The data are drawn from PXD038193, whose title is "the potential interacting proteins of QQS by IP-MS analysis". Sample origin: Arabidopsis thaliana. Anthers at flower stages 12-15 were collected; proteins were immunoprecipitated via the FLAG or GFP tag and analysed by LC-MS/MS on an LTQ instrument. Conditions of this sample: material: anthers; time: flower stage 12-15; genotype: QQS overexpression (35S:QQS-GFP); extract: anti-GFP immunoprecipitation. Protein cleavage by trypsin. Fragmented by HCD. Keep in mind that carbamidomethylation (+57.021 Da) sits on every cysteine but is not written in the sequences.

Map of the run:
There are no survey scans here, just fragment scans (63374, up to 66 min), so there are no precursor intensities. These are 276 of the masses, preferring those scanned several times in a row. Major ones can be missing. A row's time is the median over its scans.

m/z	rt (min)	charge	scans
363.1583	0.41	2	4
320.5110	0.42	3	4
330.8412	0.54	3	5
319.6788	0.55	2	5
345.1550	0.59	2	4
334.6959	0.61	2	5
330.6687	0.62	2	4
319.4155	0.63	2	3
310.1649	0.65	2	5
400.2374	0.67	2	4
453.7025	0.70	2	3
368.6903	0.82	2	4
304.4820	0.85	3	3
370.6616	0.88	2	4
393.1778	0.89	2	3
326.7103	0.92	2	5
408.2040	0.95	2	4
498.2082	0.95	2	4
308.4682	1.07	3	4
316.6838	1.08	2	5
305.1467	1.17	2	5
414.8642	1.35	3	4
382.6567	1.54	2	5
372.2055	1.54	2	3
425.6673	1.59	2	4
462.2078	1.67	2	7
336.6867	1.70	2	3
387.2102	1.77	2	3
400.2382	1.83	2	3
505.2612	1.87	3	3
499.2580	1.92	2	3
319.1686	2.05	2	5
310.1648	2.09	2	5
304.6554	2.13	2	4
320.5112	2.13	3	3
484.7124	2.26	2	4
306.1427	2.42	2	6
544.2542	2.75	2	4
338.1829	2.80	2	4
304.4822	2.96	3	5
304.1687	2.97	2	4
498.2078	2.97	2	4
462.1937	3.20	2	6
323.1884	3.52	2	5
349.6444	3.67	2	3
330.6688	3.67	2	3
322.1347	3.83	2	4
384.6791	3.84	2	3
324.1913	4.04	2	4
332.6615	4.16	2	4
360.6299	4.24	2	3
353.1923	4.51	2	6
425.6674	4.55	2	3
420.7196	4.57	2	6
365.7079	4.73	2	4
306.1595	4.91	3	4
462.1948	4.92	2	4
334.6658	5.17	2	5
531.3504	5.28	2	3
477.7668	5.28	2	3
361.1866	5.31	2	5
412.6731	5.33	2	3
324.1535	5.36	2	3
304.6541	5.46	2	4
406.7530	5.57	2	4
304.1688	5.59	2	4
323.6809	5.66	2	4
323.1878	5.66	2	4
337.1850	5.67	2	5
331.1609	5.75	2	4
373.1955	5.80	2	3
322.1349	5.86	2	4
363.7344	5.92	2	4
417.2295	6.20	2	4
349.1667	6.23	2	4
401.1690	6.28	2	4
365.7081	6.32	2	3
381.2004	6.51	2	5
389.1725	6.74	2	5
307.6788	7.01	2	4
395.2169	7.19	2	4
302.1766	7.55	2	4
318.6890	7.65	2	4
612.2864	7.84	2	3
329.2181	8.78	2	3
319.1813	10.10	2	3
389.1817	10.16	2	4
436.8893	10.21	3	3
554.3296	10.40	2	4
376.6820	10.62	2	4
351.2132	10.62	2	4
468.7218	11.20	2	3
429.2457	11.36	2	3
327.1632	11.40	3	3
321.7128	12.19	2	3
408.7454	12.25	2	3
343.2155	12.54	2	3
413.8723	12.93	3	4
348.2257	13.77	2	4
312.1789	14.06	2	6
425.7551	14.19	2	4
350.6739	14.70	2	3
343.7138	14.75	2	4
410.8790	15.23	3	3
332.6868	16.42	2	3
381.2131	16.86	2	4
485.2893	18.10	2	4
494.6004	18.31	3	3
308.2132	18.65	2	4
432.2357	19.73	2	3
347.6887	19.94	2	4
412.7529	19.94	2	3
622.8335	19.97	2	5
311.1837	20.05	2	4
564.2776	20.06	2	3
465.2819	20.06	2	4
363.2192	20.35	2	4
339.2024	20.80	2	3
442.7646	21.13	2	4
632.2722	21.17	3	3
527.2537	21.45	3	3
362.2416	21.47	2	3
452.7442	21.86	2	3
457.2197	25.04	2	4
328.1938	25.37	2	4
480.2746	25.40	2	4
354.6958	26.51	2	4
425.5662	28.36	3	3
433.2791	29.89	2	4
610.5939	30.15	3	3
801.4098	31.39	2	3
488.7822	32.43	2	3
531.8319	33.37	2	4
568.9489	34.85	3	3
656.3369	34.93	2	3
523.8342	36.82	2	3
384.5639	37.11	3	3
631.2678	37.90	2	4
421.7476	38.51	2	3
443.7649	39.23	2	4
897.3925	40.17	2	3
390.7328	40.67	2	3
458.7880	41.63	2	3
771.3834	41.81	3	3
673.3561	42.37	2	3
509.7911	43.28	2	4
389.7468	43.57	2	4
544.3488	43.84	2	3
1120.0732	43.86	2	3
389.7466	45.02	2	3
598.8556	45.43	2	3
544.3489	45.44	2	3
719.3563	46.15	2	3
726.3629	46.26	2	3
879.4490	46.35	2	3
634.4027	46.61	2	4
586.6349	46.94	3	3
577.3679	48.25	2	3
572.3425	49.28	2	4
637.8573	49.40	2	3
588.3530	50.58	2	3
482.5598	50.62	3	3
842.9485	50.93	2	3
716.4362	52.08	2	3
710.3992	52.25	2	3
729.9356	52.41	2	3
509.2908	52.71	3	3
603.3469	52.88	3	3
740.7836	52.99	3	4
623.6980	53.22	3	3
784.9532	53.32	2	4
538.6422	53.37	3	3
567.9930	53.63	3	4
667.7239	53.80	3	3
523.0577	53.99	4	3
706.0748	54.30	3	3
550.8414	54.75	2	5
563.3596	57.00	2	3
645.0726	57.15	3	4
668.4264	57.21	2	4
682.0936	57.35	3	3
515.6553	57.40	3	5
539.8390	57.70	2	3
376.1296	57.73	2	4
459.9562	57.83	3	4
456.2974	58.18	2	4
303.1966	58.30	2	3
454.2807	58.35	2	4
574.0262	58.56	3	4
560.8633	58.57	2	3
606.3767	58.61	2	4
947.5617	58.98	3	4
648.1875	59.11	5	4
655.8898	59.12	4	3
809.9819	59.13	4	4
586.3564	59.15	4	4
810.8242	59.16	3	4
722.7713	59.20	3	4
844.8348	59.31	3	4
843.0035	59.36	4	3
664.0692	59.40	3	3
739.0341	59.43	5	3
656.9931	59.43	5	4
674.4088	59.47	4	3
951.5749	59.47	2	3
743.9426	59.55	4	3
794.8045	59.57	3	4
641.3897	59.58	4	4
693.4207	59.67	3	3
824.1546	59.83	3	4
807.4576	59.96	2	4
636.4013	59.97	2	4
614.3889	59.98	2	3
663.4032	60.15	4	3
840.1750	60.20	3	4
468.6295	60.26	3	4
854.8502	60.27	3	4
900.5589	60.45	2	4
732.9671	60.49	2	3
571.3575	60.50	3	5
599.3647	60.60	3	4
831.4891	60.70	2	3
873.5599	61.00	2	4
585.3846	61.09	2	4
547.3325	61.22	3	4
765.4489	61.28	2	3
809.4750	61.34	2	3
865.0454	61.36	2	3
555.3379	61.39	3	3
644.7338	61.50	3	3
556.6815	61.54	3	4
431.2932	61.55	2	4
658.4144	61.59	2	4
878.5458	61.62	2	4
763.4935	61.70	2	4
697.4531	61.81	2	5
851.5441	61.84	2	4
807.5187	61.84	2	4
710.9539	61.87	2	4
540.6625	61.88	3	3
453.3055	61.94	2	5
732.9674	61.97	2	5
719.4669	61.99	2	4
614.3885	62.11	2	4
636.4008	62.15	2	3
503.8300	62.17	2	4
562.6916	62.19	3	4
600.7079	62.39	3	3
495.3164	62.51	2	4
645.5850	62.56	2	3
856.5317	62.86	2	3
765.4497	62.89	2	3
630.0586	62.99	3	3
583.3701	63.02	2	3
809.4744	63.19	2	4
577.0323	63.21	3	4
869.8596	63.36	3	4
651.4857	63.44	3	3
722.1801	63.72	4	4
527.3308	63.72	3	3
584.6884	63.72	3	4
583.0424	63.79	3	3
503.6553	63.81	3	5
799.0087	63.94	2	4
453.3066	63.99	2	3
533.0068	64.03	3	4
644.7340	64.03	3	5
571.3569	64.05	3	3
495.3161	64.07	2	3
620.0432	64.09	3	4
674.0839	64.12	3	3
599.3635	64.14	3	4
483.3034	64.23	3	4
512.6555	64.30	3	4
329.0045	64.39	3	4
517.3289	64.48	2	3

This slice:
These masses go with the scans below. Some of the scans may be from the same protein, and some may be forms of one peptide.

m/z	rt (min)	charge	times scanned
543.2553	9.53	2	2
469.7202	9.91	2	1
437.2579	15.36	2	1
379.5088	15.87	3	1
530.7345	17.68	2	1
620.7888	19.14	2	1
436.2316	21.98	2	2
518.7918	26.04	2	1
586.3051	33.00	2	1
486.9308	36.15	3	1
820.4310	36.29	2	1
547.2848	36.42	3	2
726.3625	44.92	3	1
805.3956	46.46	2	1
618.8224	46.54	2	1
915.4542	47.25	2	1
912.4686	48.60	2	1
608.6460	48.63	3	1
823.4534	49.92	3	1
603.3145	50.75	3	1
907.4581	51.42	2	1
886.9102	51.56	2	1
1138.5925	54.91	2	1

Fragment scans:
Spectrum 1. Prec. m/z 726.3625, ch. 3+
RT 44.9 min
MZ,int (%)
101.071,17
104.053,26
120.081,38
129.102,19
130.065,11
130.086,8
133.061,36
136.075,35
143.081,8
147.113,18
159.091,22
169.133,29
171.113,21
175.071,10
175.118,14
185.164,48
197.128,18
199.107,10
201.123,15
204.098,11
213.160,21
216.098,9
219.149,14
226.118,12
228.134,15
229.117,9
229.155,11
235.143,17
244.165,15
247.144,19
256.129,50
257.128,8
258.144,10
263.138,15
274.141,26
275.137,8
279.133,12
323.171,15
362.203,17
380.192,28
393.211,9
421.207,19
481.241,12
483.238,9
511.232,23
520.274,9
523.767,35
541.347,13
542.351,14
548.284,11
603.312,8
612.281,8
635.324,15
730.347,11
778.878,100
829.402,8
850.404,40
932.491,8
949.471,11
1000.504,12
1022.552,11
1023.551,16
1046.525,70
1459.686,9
Peaks accounted for:
y14++: 778.878
y9: 1046.525
b3-H2O: 256.129
y7: 850.404
F immonium: 120.081
y9++: 523.767
internal-PV-CO: 169.133
internal-PPQG: 380.192
M immonium: 104.053
b3: 274.141
internal-PPQGM: 511.232
W immonium: 159.091
internal-TP-CO: 171.113
b4: 421.207
y1-H2O: 129.102
internal-VF: 247.144
y1: 147.113
internal-PV: 197.128
Q immonium: 101.071
y3: 362.203
internal-VT: 201.123
internal-PPQ: 323.171
internal-VF-CO: 219.149
b10: 1000.504
internal-PQ: 226.118
y4: 548.284
y13++: 730.347
y8: 949.471
internal-TP: 199.107
b2: 175.071
y2-NH3: 258.144
b5: 520.274
internal-SQ: 216.098
a4: 393.211
y13: 1459.686
y15++: 829.402
y1-NH3: 130.086
b6-H2O: 603.312
Best hit: SSVFVTPPQGMPVSQSWSQK, probability 0.99

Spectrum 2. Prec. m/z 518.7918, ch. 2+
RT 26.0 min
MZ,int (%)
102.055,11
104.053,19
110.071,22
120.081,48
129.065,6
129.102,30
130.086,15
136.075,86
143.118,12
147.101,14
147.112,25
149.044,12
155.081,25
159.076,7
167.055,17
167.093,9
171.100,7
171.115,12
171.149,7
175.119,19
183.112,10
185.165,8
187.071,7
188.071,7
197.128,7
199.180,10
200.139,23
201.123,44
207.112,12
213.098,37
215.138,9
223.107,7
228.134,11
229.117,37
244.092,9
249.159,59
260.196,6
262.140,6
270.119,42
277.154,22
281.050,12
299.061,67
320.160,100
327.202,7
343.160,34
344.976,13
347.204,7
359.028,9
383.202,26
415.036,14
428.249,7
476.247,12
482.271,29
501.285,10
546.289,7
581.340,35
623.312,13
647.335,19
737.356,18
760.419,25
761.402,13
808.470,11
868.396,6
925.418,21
Peaks accounted for:
Y immonium: 136.075
a2: 249.159
internal-NLD: 343.160
y1-H2O: 129.102
y1: 147.112
y7: 760.419
b2: 277.154
y6: 647.335
y1-NH3: 130.086
y8-H2O++: 428.249
y5: 546.289
y2: 262.140
Best hit: YLITGNLDK, probability 0.75

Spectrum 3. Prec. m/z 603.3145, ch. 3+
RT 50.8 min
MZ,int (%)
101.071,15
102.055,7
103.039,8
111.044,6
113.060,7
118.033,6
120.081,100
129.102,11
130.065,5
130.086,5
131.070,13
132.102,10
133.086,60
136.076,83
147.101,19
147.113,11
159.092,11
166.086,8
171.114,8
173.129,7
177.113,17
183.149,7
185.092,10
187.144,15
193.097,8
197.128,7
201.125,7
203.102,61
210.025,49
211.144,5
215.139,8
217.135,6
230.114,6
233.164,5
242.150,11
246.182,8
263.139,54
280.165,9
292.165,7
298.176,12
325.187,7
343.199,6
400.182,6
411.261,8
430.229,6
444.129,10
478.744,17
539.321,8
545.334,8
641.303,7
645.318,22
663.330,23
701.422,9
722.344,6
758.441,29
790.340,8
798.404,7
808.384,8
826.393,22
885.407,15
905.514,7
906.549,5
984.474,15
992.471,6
Peaks accounted for:
F immonium: 120.081
y8: 758.441
Q immonium: 101.071
a2: 187.144
b8-H2O: 885.407
y1-H2O: 129.102
y1: 147.113
y7: 701.422
b7: 790.340
y2: 246.182
y5: 545.334
b2: 215.139
b3-H2O: 325.187
y9: 905.514
b2-H2O: 197.128
b3: 343.199
y1-NH3: 130.086
Best hit: LTQMNSDLFGGVDAIVK, probability 0.99

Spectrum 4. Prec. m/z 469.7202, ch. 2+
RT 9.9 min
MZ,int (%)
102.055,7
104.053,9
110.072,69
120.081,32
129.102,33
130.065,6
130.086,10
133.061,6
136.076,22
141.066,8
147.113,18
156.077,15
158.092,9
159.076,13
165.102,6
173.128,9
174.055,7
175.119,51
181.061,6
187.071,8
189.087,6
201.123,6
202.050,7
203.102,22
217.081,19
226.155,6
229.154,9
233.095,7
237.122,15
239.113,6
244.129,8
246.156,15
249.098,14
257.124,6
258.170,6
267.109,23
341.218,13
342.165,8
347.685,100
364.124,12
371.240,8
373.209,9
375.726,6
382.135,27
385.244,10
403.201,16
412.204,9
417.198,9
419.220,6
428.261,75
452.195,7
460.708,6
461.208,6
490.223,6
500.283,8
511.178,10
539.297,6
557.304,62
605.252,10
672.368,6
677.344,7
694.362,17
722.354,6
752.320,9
Peaks accounted for:
y6++: 347.685
y4: 428.261
H immonium: 110.072
y5: 557.304
y1: 175.119
b3: 382.135
internal-EH: 267.109
a2: 217.081
y6: 694.362
y7-H2O++: 403.201
internal-EH-H2O: 249.098
internal-EG-CO: 159.076
b3-H2O: 364.124
b4: 511.178
y7++: 412.204
y1-NH3: 158.092
y3: 371.240
internal-EG: 187.071
E immonium: 102.055
internal-EH-CO: 239.113
precursor-NH3++: 461.208
y5-H2O: 539.297
Best hit: DEHEGPVR, probability 0.99

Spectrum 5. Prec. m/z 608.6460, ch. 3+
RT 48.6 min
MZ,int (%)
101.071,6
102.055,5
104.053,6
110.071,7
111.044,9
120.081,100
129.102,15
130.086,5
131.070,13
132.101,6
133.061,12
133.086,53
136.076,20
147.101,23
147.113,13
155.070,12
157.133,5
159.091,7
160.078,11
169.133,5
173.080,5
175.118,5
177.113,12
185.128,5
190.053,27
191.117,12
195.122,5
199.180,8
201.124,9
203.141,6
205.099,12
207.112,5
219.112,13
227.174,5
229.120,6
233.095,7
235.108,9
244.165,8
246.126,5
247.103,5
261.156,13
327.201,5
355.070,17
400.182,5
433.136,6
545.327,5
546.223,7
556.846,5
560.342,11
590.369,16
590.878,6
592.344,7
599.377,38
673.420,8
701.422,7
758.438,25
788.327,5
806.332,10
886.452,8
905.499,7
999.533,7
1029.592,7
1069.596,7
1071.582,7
Relative to scan 3, this peptide measures about 15.99 Da heavier. Shared peaks include scan 3's y1, y5, y7, y8 and y9. Shifted by that mass: that scan's b7 to 806.332.
Peaks accounted for:
F immonium: 120.081
y8: 758.438
y1-H2O: 129.102
y1: 147.113
b7: 806.332
y7: 701.422
y9: 905.499
M immonium: 104.053
Q immonium: 101.071
y1-NH3: 130.086
y5: 545.327
b7-H2O: 788.327
Best hit: LTQM(ox)NSDLFGGVDAIVK, probability 0.90

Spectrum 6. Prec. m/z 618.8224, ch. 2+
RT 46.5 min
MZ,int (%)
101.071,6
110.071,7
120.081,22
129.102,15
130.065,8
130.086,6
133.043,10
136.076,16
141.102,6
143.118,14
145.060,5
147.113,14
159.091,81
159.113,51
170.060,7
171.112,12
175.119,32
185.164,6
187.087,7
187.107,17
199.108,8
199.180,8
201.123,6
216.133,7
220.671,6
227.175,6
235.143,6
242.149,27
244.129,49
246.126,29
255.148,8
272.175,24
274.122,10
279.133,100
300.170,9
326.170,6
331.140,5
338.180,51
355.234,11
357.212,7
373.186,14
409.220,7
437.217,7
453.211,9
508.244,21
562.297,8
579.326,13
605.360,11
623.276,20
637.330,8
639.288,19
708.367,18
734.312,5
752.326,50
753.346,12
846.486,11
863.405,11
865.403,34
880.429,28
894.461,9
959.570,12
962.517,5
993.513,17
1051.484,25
Peaks accounted for:
W immonium: 159.091
y2: 338.180
b3: 244.129
y1: 175.119
y6: 880.429
y4: 639.288
y7: 993.513
Y immonium: 136.076
internal-IQL: 355.234
y6-NH3: 863.405
y3: 453.211
b4: 357.212
a3: 216.133
Q immonium: 101.071
b2: 145.060
Best hit: SGVIQLWDYR, probability 0.99

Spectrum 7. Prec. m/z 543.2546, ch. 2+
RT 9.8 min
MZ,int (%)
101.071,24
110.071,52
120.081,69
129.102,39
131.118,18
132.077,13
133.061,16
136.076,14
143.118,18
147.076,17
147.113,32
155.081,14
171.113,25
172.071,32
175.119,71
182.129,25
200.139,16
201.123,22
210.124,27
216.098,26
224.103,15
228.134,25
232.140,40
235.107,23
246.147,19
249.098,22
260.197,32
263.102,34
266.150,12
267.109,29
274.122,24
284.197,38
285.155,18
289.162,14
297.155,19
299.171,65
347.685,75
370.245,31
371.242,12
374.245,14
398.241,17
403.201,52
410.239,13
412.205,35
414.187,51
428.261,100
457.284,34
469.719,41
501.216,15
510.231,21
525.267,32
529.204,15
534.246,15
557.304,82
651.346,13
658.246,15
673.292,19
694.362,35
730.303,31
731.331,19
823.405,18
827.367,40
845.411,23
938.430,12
Against scan 4, this peptide measures about 147.07 Da heavier. Recurring here: that scan's y1, y3, y4, y5, y6, y6++ and y7++. Moved by the same mass: scan 4's b3 to 529.204 (b4 here), b4 to 658.246 (b5 here).
Peaks accounted for:
y4: 428.261
y5: 557.304
y6++: 347.685
y1: 175.119
F immonium: 120.081
H immonium: 110.071
y7-H2O++: 403.201
y8++: 469.719
y7++: 412.205
y6: 694.362
b2: 263.102
internal-EH: 267.109
a2: 235.107
internal-EH-H2O: 249.098
y7: 823.405
b4: 529.204
b5: 658.246
precursor-H2O++: 534.246
internal-GP: 155.081
y3: 371.242
y8: 938.430
Best hit: FDEHEGPVR, probability 0.99

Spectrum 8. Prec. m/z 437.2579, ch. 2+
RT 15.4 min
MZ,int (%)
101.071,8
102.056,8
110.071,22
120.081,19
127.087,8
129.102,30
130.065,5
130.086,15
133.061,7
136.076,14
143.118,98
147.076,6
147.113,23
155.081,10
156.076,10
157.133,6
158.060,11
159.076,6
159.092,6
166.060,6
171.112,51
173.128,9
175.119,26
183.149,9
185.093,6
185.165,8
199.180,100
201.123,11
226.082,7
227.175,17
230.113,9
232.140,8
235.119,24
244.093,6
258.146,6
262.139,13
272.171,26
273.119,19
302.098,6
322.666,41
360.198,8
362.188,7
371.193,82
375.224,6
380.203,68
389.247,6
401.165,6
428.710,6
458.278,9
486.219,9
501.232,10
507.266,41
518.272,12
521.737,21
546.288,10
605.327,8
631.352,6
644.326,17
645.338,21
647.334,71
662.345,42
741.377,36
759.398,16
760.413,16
Peaks accounted for:
a2: 199.180
y6: 647.334
y1-H2O: 129.102
y1: 147.113
internal-TGN: 273.119
b2: 227.175
y7: 760.413
y1-NH3: 130.086
y2: 262.139
y5: 546.288
y3: 375.224
Best hit: LITGNLDK, probability 0.99

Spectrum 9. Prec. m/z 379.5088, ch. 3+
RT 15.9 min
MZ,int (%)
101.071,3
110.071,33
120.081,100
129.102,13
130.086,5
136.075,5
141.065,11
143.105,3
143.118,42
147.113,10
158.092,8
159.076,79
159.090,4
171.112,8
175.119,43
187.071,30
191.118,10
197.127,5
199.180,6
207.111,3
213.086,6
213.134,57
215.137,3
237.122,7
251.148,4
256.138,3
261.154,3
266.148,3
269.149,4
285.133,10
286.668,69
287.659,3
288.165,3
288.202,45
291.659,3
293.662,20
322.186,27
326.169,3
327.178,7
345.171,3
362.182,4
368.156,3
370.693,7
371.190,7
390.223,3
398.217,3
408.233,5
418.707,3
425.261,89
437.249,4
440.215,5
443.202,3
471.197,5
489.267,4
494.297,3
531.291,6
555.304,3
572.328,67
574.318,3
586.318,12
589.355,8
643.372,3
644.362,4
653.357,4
Peaks accounted for:
F immonium: 120.081
y1: 175.119
H immonium: 110.071
a2: 158.092
Y immonium: 136.075
y3: 437.249
y4++: 287.659
y5++: 345.171
y4: 574.318
y6++: 418.707
Best hit: NADFDHVYR, probability 0.98

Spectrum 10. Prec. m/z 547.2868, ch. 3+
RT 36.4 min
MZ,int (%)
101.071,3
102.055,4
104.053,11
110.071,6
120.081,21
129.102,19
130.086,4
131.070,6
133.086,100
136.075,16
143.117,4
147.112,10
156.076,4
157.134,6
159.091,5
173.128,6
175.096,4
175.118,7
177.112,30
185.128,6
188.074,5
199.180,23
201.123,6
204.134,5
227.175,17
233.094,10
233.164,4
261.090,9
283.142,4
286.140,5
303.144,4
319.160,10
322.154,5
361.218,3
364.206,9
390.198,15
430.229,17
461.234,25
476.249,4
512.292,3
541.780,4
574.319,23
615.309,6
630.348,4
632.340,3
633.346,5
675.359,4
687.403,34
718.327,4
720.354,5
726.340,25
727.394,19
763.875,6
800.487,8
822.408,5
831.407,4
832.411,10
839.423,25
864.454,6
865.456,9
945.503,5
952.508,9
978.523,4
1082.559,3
Peaks accounted for:
y7: 727.394
y1-H2O: 129.102
y4: 430.229
y1: 147.112
y7++: 364.206
b2: 185.128
y15++: 763.875
a2: 157.134
y2: 204.134
y1-NH3: 130.086
y6: 630.348
E immonium: 102.055
Best hit: LATELGDNVPSLPEGK, probability 0.90
Probably mixed in: KPAEDGQLIILAAGDK/3 at m/z 546.97, with y3 319.160, y4 390.198, y5 461.234, y6 574.319, y7 687.403, b7 726.340, y8 800.487, b8 839.423, b9 952.508

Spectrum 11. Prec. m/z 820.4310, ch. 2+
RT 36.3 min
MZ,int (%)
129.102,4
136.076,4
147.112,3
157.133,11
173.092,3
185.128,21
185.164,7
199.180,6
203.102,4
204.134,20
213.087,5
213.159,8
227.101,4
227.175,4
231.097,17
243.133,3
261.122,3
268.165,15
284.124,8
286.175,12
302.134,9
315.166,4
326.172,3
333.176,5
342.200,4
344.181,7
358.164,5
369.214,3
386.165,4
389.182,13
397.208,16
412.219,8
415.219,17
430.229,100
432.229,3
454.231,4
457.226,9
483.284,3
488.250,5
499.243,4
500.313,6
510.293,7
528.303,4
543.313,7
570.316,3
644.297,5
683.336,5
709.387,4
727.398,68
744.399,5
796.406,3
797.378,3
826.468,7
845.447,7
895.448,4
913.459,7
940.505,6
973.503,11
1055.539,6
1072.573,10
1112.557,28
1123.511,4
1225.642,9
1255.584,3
The same neutral mass as scan 10, at another charge and at about the same time. Shared peaks include that scan's b2, y1, y2, y4 and y7.
Peaks accounted for:
y4: 430.229
y7: 727.398
y11: 1112.557
b2: 185.128
y2: 204.134
b4: 415.219
internal-TE: 231.097
b4-H2O: 397.208
b3-H2O: 268.165
b3: 286.175
a2: 157.133
internal-ATE: 302.134
y12: 1225.642
internal-PEG: 284.124
y4-H2O: 412.219
b9: 913.459
internal-TEL: 344.181
b5-H2O: 510.293
y8: 826.468
y5: 543.313
y10: 1055.539
y9: 940.505
y3: 333.176
internal-TE-H2O: 213.087
y1-H2O: 129.102
internal-TE-CO: 203.102
b9-H2O: 895.448
internal-GDNV: 386.165
y3-H2O: 315.166
y7-H2O: 709.387
b5: 528.303
internal-PE: 227.101
internal-AT: 173.092
y1: 147.112
internal-EL: 243.133
internal-TEL-H2O: 326.172
Best hit: LATELGDNVPSLPEGK, probability 0.99

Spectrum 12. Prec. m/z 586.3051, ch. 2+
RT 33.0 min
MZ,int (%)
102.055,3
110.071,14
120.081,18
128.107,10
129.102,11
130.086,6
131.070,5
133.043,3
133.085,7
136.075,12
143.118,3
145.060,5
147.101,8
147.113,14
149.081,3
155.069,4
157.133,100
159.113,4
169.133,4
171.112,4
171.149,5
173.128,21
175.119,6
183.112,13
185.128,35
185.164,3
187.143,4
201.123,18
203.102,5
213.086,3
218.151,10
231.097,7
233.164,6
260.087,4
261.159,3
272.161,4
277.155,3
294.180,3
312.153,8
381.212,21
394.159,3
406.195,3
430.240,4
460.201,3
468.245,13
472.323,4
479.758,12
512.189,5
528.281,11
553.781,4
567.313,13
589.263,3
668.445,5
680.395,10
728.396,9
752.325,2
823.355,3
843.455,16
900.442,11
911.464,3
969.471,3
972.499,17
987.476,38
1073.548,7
Peaks accounted for:
a2: 157.133
y9: 987.476
b2: 185.128
y3: 381.212
y2-NH3: 201.123
F immonium: 120.081
y1: 147.113
Y immonium: 136.075
y1-H2O: 129.102
y4: 528.281
y8: 900.442
y2: 218.151
y6: 728.396
internal-LF-CO: 233.164
y1-NH3: 130.086
internal-SG: 145.060
internal-SGD: 260.087
b3: 272.161
internal-LF: 261.159
y9-H2O: 969.471
Best hit: ALSGDSLFYAK, probability 0.99

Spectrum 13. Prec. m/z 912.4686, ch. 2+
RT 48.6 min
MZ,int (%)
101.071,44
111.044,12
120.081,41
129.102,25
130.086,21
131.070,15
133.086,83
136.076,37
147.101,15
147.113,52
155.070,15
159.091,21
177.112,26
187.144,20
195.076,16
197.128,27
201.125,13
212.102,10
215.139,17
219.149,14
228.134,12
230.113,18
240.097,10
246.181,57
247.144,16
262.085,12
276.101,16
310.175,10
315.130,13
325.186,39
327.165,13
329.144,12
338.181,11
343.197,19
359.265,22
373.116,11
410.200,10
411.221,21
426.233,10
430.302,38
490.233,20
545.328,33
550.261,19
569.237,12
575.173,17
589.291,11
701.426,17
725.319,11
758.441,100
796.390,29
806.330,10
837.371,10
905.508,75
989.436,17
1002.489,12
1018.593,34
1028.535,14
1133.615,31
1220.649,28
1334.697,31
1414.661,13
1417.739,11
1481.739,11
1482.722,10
Same neutral mass as scan 5, at another charge and at about the same time. Shared peaks include scan 5's b7, y1, y5, y8 and y9.
Peaks accounted for:
y8: 758.441
y9: 905.508
y2: 246.181
y1: 147.113
Q immonium: 101.071
F immonium: 120.081
b3-H2O: 325.186
y4: 430.302
y10: 1018.593
y5: 545.328
y13: 1334.697
y11: 1133.615
y15-H2O++: 796.390
y12: 1220.649
b2-H2O: 197.128
y1-H2O: 129.102
y3: 359.265
y1-NH3: 130.086
b4: 490.233
a2: 187.144
b3: 343.197
internal-TQ: 230.113
b2: 215.139
internal-QM(ox): 276.101
b9-CH4SO: 1002.489
internal-M(ox)N: 262.085
internal-GGVD: 329.144
y14-CH4SO: 1417.739
y14: 1481.739
internal-TQ-H2O: 212.102
b4-CH4SO: 426.233
b7: 806.330
Best hit: LTQM(ox)NSDLFGGVDAIVK, probability 0.99

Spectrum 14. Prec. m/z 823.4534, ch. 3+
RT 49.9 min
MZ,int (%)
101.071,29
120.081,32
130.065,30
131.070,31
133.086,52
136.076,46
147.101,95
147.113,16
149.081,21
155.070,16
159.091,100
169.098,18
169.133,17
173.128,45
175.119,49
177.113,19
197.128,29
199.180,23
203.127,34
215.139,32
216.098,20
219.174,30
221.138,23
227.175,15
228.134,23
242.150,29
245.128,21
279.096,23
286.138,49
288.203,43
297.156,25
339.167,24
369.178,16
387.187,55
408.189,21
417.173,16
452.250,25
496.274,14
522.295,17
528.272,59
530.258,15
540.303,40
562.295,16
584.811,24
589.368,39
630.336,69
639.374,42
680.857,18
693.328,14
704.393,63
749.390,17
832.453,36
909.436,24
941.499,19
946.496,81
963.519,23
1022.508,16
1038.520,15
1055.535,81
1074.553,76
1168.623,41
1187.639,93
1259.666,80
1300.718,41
Peaks accounted for:
y10: 1187.639
b10: 1055.535
y8: 946.496
y9: 1074.553
y6: 704.393
y1: 175.119
y2: 288.203
b6: 639.374
y11: 1300.718
b11: 1168.623
b5: 540.303
y5: 589.368
y7: 832.453
b2: 197.128
Q immonium: 101.071
b9: 941.499
b5-H2O: 522.295
a2: 169.133
internal-STNN: 417.173
b10-NH3: 1038.520
Best hit: VPETIVSTNNIILQNQDSTILR, probability 0.98
Probably mixed in: GDLTPAQTLDLLCTK/2 at m/z 823.43, with y1 147.113, b3 286.138, b4 387.187, y3 408.189, y6 749.390, y8 963.519, y11 1259.666

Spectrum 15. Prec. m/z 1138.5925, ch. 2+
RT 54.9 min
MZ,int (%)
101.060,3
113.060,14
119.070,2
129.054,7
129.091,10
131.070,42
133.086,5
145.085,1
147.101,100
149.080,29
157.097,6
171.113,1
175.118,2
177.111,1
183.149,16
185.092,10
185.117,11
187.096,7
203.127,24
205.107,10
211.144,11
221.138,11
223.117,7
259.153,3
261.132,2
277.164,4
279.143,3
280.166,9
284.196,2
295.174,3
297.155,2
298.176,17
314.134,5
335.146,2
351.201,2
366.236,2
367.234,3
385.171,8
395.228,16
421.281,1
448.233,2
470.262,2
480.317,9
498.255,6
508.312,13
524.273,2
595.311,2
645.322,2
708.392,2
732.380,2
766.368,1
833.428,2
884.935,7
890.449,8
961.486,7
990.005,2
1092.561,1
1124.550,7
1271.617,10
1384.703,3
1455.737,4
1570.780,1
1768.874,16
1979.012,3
Peaks accounted for:
b3: 298.176
y16: 1768.874
b4: 395.228
b5: 508.312
b2: 185.092
y11: 1271.617
a5: 480.317
b3-H2O: 280.166
internal-PTDA: 385.171
y8: 890.449
y9: 961.486
y16++: 884.935
y10: 1124.550
internal-PTDAI: 498.255
a2: 157.097
internal-PTD: 314.134
y13: 1455.737
y12: 1384.703
a4: 367.234
y18: 1979.012
internal-PTDAIF: 645.322
y6: 732.380
y1: 175.118
y18++: 990.005
y2: 335.146
y7: 833.428
y3: 448.233
internal-PIPTD: 524.273
internal-PIPTDA: 595.311
internal-PLPI: 421.281
Best hit: SPLPIPTDAIFYAGTGNLLCR, probability 0.99

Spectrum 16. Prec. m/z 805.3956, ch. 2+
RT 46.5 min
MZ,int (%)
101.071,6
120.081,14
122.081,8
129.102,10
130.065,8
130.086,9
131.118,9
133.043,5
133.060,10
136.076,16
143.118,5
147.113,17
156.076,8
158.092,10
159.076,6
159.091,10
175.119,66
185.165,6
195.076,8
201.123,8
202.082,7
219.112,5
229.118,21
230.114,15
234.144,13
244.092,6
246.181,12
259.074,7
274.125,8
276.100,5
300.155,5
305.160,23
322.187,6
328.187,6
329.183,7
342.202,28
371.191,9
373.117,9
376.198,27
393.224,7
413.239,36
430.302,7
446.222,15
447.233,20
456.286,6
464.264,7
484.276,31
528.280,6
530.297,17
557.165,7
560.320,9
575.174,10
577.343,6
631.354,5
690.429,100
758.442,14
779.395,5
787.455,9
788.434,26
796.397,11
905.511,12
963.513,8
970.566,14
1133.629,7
Compared with scan 5, this peptide measures about 214.14 Da lighter. Recurring here: scan 5's y1, y8 and y9.
Peaks accounted for:
y7-H2O++: 342.202
y1: 147.113
F immonium: 120.081
y8: 758.442
y2: 246.181
y9: 905.511
precursor-H2O++: 796.397
y1-H2O: 129.102
b5-NH3: 575.174
b3-NH3: 373.117
y1-NH3: 130.086
y11: 1133.629
b2-NH3: 259.074
y4: 430.302
a1: 101.071
b2: 276.100
Best hit: QM(ox)NSDLFGGVDAIVK, probability 0.99

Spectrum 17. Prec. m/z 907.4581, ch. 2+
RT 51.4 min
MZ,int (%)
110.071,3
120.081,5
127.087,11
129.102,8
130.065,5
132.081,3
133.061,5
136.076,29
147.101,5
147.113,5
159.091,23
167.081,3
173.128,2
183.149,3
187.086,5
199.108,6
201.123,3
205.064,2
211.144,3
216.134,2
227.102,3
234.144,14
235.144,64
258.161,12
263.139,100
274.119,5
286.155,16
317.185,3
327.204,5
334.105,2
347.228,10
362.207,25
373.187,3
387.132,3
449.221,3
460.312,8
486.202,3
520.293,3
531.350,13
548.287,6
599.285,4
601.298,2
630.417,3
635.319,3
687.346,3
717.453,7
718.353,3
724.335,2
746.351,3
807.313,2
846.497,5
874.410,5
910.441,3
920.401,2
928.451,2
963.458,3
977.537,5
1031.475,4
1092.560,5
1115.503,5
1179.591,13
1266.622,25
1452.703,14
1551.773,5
Peaks accounted for:
b2: 263.139
a2: 235.144
Y immonium: 136.076
b3: 362.207
y12: 1266.622
W immonium: 159.091
internal-VW: 286.155
y2: 234.144
y13: 1452.703
y11: 1179.591
y5: 531.350
internal-VW-CO: 258.161
y3: 347.228
y4: 460.312
y1-H2O: 129.102
y7: 717.453
b4: 548.287
y9: 977.537
y8: 846.497
y10: 1092.560
internal-WS: 274.119
y1: 147.113
y14: 1551.773
internal-VWS: 373.187
a4: 520.293
b5: 635.319
y6: 630.417
internal-LS: 201.123
internal-LS-CO: 173.128
internal-SDM: 334.105
y2-H2O: 216.134
Best hit: YVVWSSDMESVALLSK, probability 0.99

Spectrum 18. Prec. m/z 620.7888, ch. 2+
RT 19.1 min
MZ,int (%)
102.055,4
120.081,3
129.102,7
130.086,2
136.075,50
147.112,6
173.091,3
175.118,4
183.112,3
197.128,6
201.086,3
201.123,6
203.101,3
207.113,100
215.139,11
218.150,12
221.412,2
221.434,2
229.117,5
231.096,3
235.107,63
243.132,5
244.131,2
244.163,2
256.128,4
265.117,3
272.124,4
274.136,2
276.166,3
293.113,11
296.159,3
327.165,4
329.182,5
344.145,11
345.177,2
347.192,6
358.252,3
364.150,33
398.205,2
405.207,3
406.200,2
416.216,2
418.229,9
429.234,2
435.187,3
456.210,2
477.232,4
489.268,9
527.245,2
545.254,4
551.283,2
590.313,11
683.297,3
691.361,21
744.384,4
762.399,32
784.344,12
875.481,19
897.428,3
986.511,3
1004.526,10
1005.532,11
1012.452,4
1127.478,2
Peaks accounted for:
Y immonium: 136.075
y6: 784.344
b3: 344.145
a2: 201.123
b2: 229.117
y8: 1012.452
E immonium: 102.055
y1: 175.118
y5: 683.297
y2: 276.166
y7: 897.428
y3: 405.207
y9: 1127.478
Best hit: LDDITYDETR, probability 0.99
Probably mixed in: AYEIATTAAEAK/2 at m/z 619.82, with y1 147.112, y2 218.150, b2 235.107, y3 347.192, b3 364.150, y4 418.229, b4 477.232, y5 489.268, y6 590.313, y7 691.361, y8 762.399, y9 875.481, y10 1004.526

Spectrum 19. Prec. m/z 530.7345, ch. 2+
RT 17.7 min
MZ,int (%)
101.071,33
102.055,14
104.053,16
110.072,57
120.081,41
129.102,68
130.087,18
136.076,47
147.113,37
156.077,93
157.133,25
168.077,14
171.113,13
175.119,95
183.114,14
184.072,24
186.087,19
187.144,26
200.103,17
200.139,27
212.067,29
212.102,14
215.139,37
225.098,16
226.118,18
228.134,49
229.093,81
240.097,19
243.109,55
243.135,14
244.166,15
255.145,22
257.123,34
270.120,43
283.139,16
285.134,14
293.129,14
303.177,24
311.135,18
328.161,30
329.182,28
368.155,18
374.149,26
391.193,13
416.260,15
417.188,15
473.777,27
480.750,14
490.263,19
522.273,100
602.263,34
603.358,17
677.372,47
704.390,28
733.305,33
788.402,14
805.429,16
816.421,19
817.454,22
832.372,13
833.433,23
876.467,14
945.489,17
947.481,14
Peaks accounted for:
b2: 229.093
H immonium: 110.072
y2: 270.120
F immonium: 120.081
y5: 602.263
Q immonium: 101.071
y6: 733.305
b3: 328.161
b2-NH3: 212.067
b3-NH3: 311.135
M immonium: 104.053
y3: 417.188
y7: 832.372
Best hit: NNVMGQFHN, probability 0.99

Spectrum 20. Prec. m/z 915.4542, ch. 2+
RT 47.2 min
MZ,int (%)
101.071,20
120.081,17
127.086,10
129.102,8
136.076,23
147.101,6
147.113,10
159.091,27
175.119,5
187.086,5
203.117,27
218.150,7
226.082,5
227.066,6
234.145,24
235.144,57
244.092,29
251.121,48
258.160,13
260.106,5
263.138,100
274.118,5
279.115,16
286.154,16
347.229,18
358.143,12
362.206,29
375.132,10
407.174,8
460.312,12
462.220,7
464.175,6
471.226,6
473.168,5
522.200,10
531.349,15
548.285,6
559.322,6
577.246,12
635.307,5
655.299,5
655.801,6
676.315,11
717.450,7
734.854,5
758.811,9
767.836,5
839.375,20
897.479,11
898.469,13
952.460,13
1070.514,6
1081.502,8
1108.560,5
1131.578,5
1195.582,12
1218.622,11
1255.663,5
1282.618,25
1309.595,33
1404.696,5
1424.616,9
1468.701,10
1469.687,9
Against scan 17, the neutral mass is about 15.99 Da heavier. The peaks in common include that scan's b3, b4, y1, y2, y3, y4, y5 and y7. Shifted by that mass: that scan's y10 to 1108.560, y11 to 1195.582, y12 to 1282.618, y13 to 1468.701.
Peaks accounted for:
b2: 263.138
a2: 235.144
b3: 362.206
W immonium: 159.091
y12: 1282.618
y2: 234.145
Y immonium: 136.076
y3: 347.229
internal-VW: 286.154
y5: 531.349
internal-VW-CO: 258.160
y11: 1195.582
y4: 460.312
y12-CH4SO: 1218.622
y13: 1468.701
y1: 147.113
y1-H2O: 129.102
y7: 717.450
b4: 548.285
y13++: 734.854
y13-CH4SO: 1404.696
internal-WS: 274.118
y10: 1108.560
Best hit: YVVWSSDM(ox)ESVALLSK, probability 0.99
Probably mixed in: FMQDPMEIYVDDEAK/2 at m/z 915.90, with y2 218.150, b2 279.115, b3 407.174, y4 462.220, b4 522.200, y5 577.246, y6 676.315, y7 839.375, y8 952.460, y9 1081.502, y11 1309.595, y12 1424.616

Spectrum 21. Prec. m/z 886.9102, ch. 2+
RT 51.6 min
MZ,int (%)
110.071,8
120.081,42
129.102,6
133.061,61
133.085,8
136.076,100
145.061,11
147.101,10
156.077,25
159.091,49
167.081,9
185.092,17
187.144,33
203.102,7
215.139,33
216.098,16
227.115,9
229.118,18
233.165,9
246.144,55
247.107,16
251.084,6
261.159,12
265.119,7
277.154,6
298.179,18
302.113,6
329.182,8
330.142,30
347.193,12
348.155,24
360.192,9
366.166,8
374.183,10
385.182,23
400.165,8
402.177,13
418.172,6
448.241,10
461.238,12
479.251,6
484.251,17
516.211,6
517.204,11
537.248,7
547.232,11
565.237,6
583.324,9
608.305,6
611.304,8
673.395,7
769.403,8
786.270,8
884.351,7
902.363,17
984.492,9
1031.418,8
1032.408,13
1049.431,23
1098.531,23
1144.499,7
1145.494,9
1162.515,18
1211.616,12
Peaks accounted for:
Y immonium: 136.076
y1: 133.061
y2: 246.144
W immonium: 159.091
F immonium: 120.081
internal-TL: 215.139
internal-TL-CO: 187.144
internal-YTT-H2O: 348.155
b10: 1049.431
b11: 1162.515
y2-NH3: 229.118
internal-TT-H2O: 185.092
b9: 902.363
internal-YT-H2O: 247.107
b3: 216.098
b4: 402.177
b10-NH3: 1032.408
y3: 347.193
internal-FI: 261.159
b5: 517.204
b2: 145.061
a4: 374.183
y4: 448.241
b11-NH3: 1145.494
internal-FI-CO: 233.165
y5: 611.304
b8-NH3: 786.270
b10-H2O: 1031.418
internal-YTT: 366.166
y3-H2O: 329.182
internal-YT: 265.119
internal-TT: 203.102
b9-H2O: 884.351
b11-H2O: 1144.499
internal-IYTT: 479.251
internal-WD: 302.113
internal-IY: 277.154
Best hit: SGAWDDNGVFIYTTLN, probability 0.99

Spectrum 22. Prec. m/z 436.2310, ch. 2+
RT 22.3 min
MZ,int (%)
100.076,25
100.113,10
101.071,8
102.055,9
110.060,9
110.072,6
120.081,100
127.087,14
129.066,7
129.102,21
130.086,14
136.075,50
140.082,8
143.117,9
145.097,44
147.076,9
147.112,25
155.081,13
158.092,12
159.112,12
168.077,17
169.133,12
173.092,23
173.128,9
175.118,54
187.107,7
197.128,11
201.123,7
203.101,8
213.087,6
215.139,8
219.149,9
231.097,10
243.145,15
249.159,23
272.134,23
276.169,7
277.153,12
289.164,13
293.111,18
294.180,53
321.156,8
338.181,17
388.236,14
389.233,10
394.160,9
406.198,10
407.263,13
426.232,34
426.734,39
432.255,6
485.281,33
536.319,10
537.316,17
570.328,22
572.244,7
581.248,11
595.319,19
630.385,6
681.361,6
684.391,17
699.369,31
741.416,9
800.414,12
Peaks accounted for:
F immonium: 120.081
y2: 294.180
Y immonium: 136.075
a2: 145.097
y5: 699.369
y1: 147.112
b2: 173.092
y4: 570.328
y1-H2O: 129.102
y1-NH3: 130.086
b2-H2O: 155.081
y3: 407.263
y2-NH3: 277.153
y6: 800.414
internal-EYI: 406.198
internal-TEY: 394.160
E immonium: 102.055
y2-H2O: 276.169
y5-H2O: 681.361
Best hit: ATEYIFK, probability 0.99

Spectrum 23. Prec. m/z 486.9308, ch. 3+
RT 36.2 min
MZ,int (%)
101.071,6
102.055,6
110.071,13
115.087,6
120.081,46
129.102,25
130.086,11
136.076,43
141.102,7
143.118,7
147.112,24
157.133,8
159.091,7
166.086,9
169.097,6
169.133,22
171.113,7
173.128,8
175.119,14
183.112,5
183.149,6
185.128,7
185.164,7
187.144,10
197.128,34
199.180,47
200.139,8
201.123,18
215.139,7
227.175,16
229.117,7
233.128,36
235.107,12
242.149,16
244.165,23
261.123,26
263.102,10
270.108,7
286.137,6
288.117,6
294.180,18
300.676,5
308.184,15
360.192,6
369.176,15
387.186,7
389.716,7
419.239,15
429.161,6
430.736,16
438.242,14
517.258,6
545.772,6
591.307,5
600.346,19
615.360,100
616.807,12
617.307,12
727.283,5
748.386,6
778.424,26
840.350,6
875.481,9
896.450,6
Peaks accounted for:
a2: 199.180
F immonium: 120.081
y3++: 197.128
y1-H2O: 129.102
y1: 147.112
y2: 294.180
b2: 227.175
H immonium: 110.071
y12++ isotope: 617.307
y12++: 616.807
y1-NH3: 130.086
y8: 896.450
y10++: 545.772
y9++: 517.258
Best hit: LLAAGHDSGMIVFK, probability 0.99

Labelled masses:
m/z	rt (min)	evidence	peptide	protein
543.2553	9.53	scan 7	FDEHEGPVR	At1g62020 (or a close relative)
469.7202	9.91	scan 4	DEHEGPVR	At1g62020 (or a close relative)
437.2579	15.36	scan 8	LITGNLDK	At1g62020 (or a close relative)
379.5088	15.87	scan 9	NADFDHVYR	IP5P15
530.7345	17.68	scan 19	NNVMGQFHN	At1g62020 (or a close relative)
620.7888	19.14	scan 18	LDDITYDETR	IP5P15
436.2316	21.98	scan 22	ATEYIFK	At1g62020 (or a close relative)
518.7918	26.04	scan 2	YLITGNLDK (uncertain)	At1g62020 (or a close relative), if the peptide is right
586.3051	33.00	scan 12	ALSGDSLFYAK	At1g62020 (or a close relative)
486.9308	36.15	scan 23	LLAAGHDSGMIVFK	At1g62020
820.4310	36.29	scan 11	LATELGDNVPSLPEGK	At1g62020
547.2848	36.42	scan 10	LATELGDNVPSLPEGK	At1g62020
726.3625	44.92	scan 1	SSVFVTPPQGMPVSQSWSQK	At1g62020
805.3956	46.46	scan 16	QM(ox)NSDLFGGVDAIVK	At1g62020 (or a close relative)
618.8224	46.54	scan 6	SGVIQLWDYR	At1g62020 (or a close relative)
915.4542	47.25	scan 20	YVVWSSDM(ox)ESVALLSK	At1g62020
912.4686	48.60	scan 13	LTQM(ox)NSDLFGGVDAIVK	At1g62020
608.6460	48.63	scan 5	LTQM(ox)NSDLFGGVDAIVK	At1g62020
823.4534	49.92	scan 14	VPETIVSTNNIILQNQDSTILR	IP5P15
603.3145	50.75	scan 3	LTQMNSDLFGGVDAIVK	At1g62020
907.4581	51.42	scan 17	YVVWSSDMESVALLSK	At1g62020
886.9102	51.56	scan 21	SGAWDDNGVFIYTTLN	At1g62020 (or a close relative)
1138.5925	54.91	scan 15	SPLPIPTDAIFYAGTGNLLCR	At1g62020

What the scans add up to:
- Scans 1, 3, 4, 5, 6, 7, 8, 10, 11, 12, 13, 15, 16, 17, 19, 20, 21, 22 and 23: 15 peptides of Coatomer subunit alpha-1 (At1g62020, Q94A40). These scans cover residues 30-39, 47-55, 181-197, 304-317, 326-336, 449-469, 495-510, 534-549, 596-602, 710-717, 729-737, 776-791 and 898-917 of its 1216 residues. 9 of the peptides could also come from a close relative. Scan 2 may belong here too.
- Scans 9, 14 and 18: 3 peptides of Type II inositol polyphosphate 5-phosphatase 15 (IP5P15, Q84W55). These scans cover residues 695-703, 761-770 and 918-939 of its 1101 residues.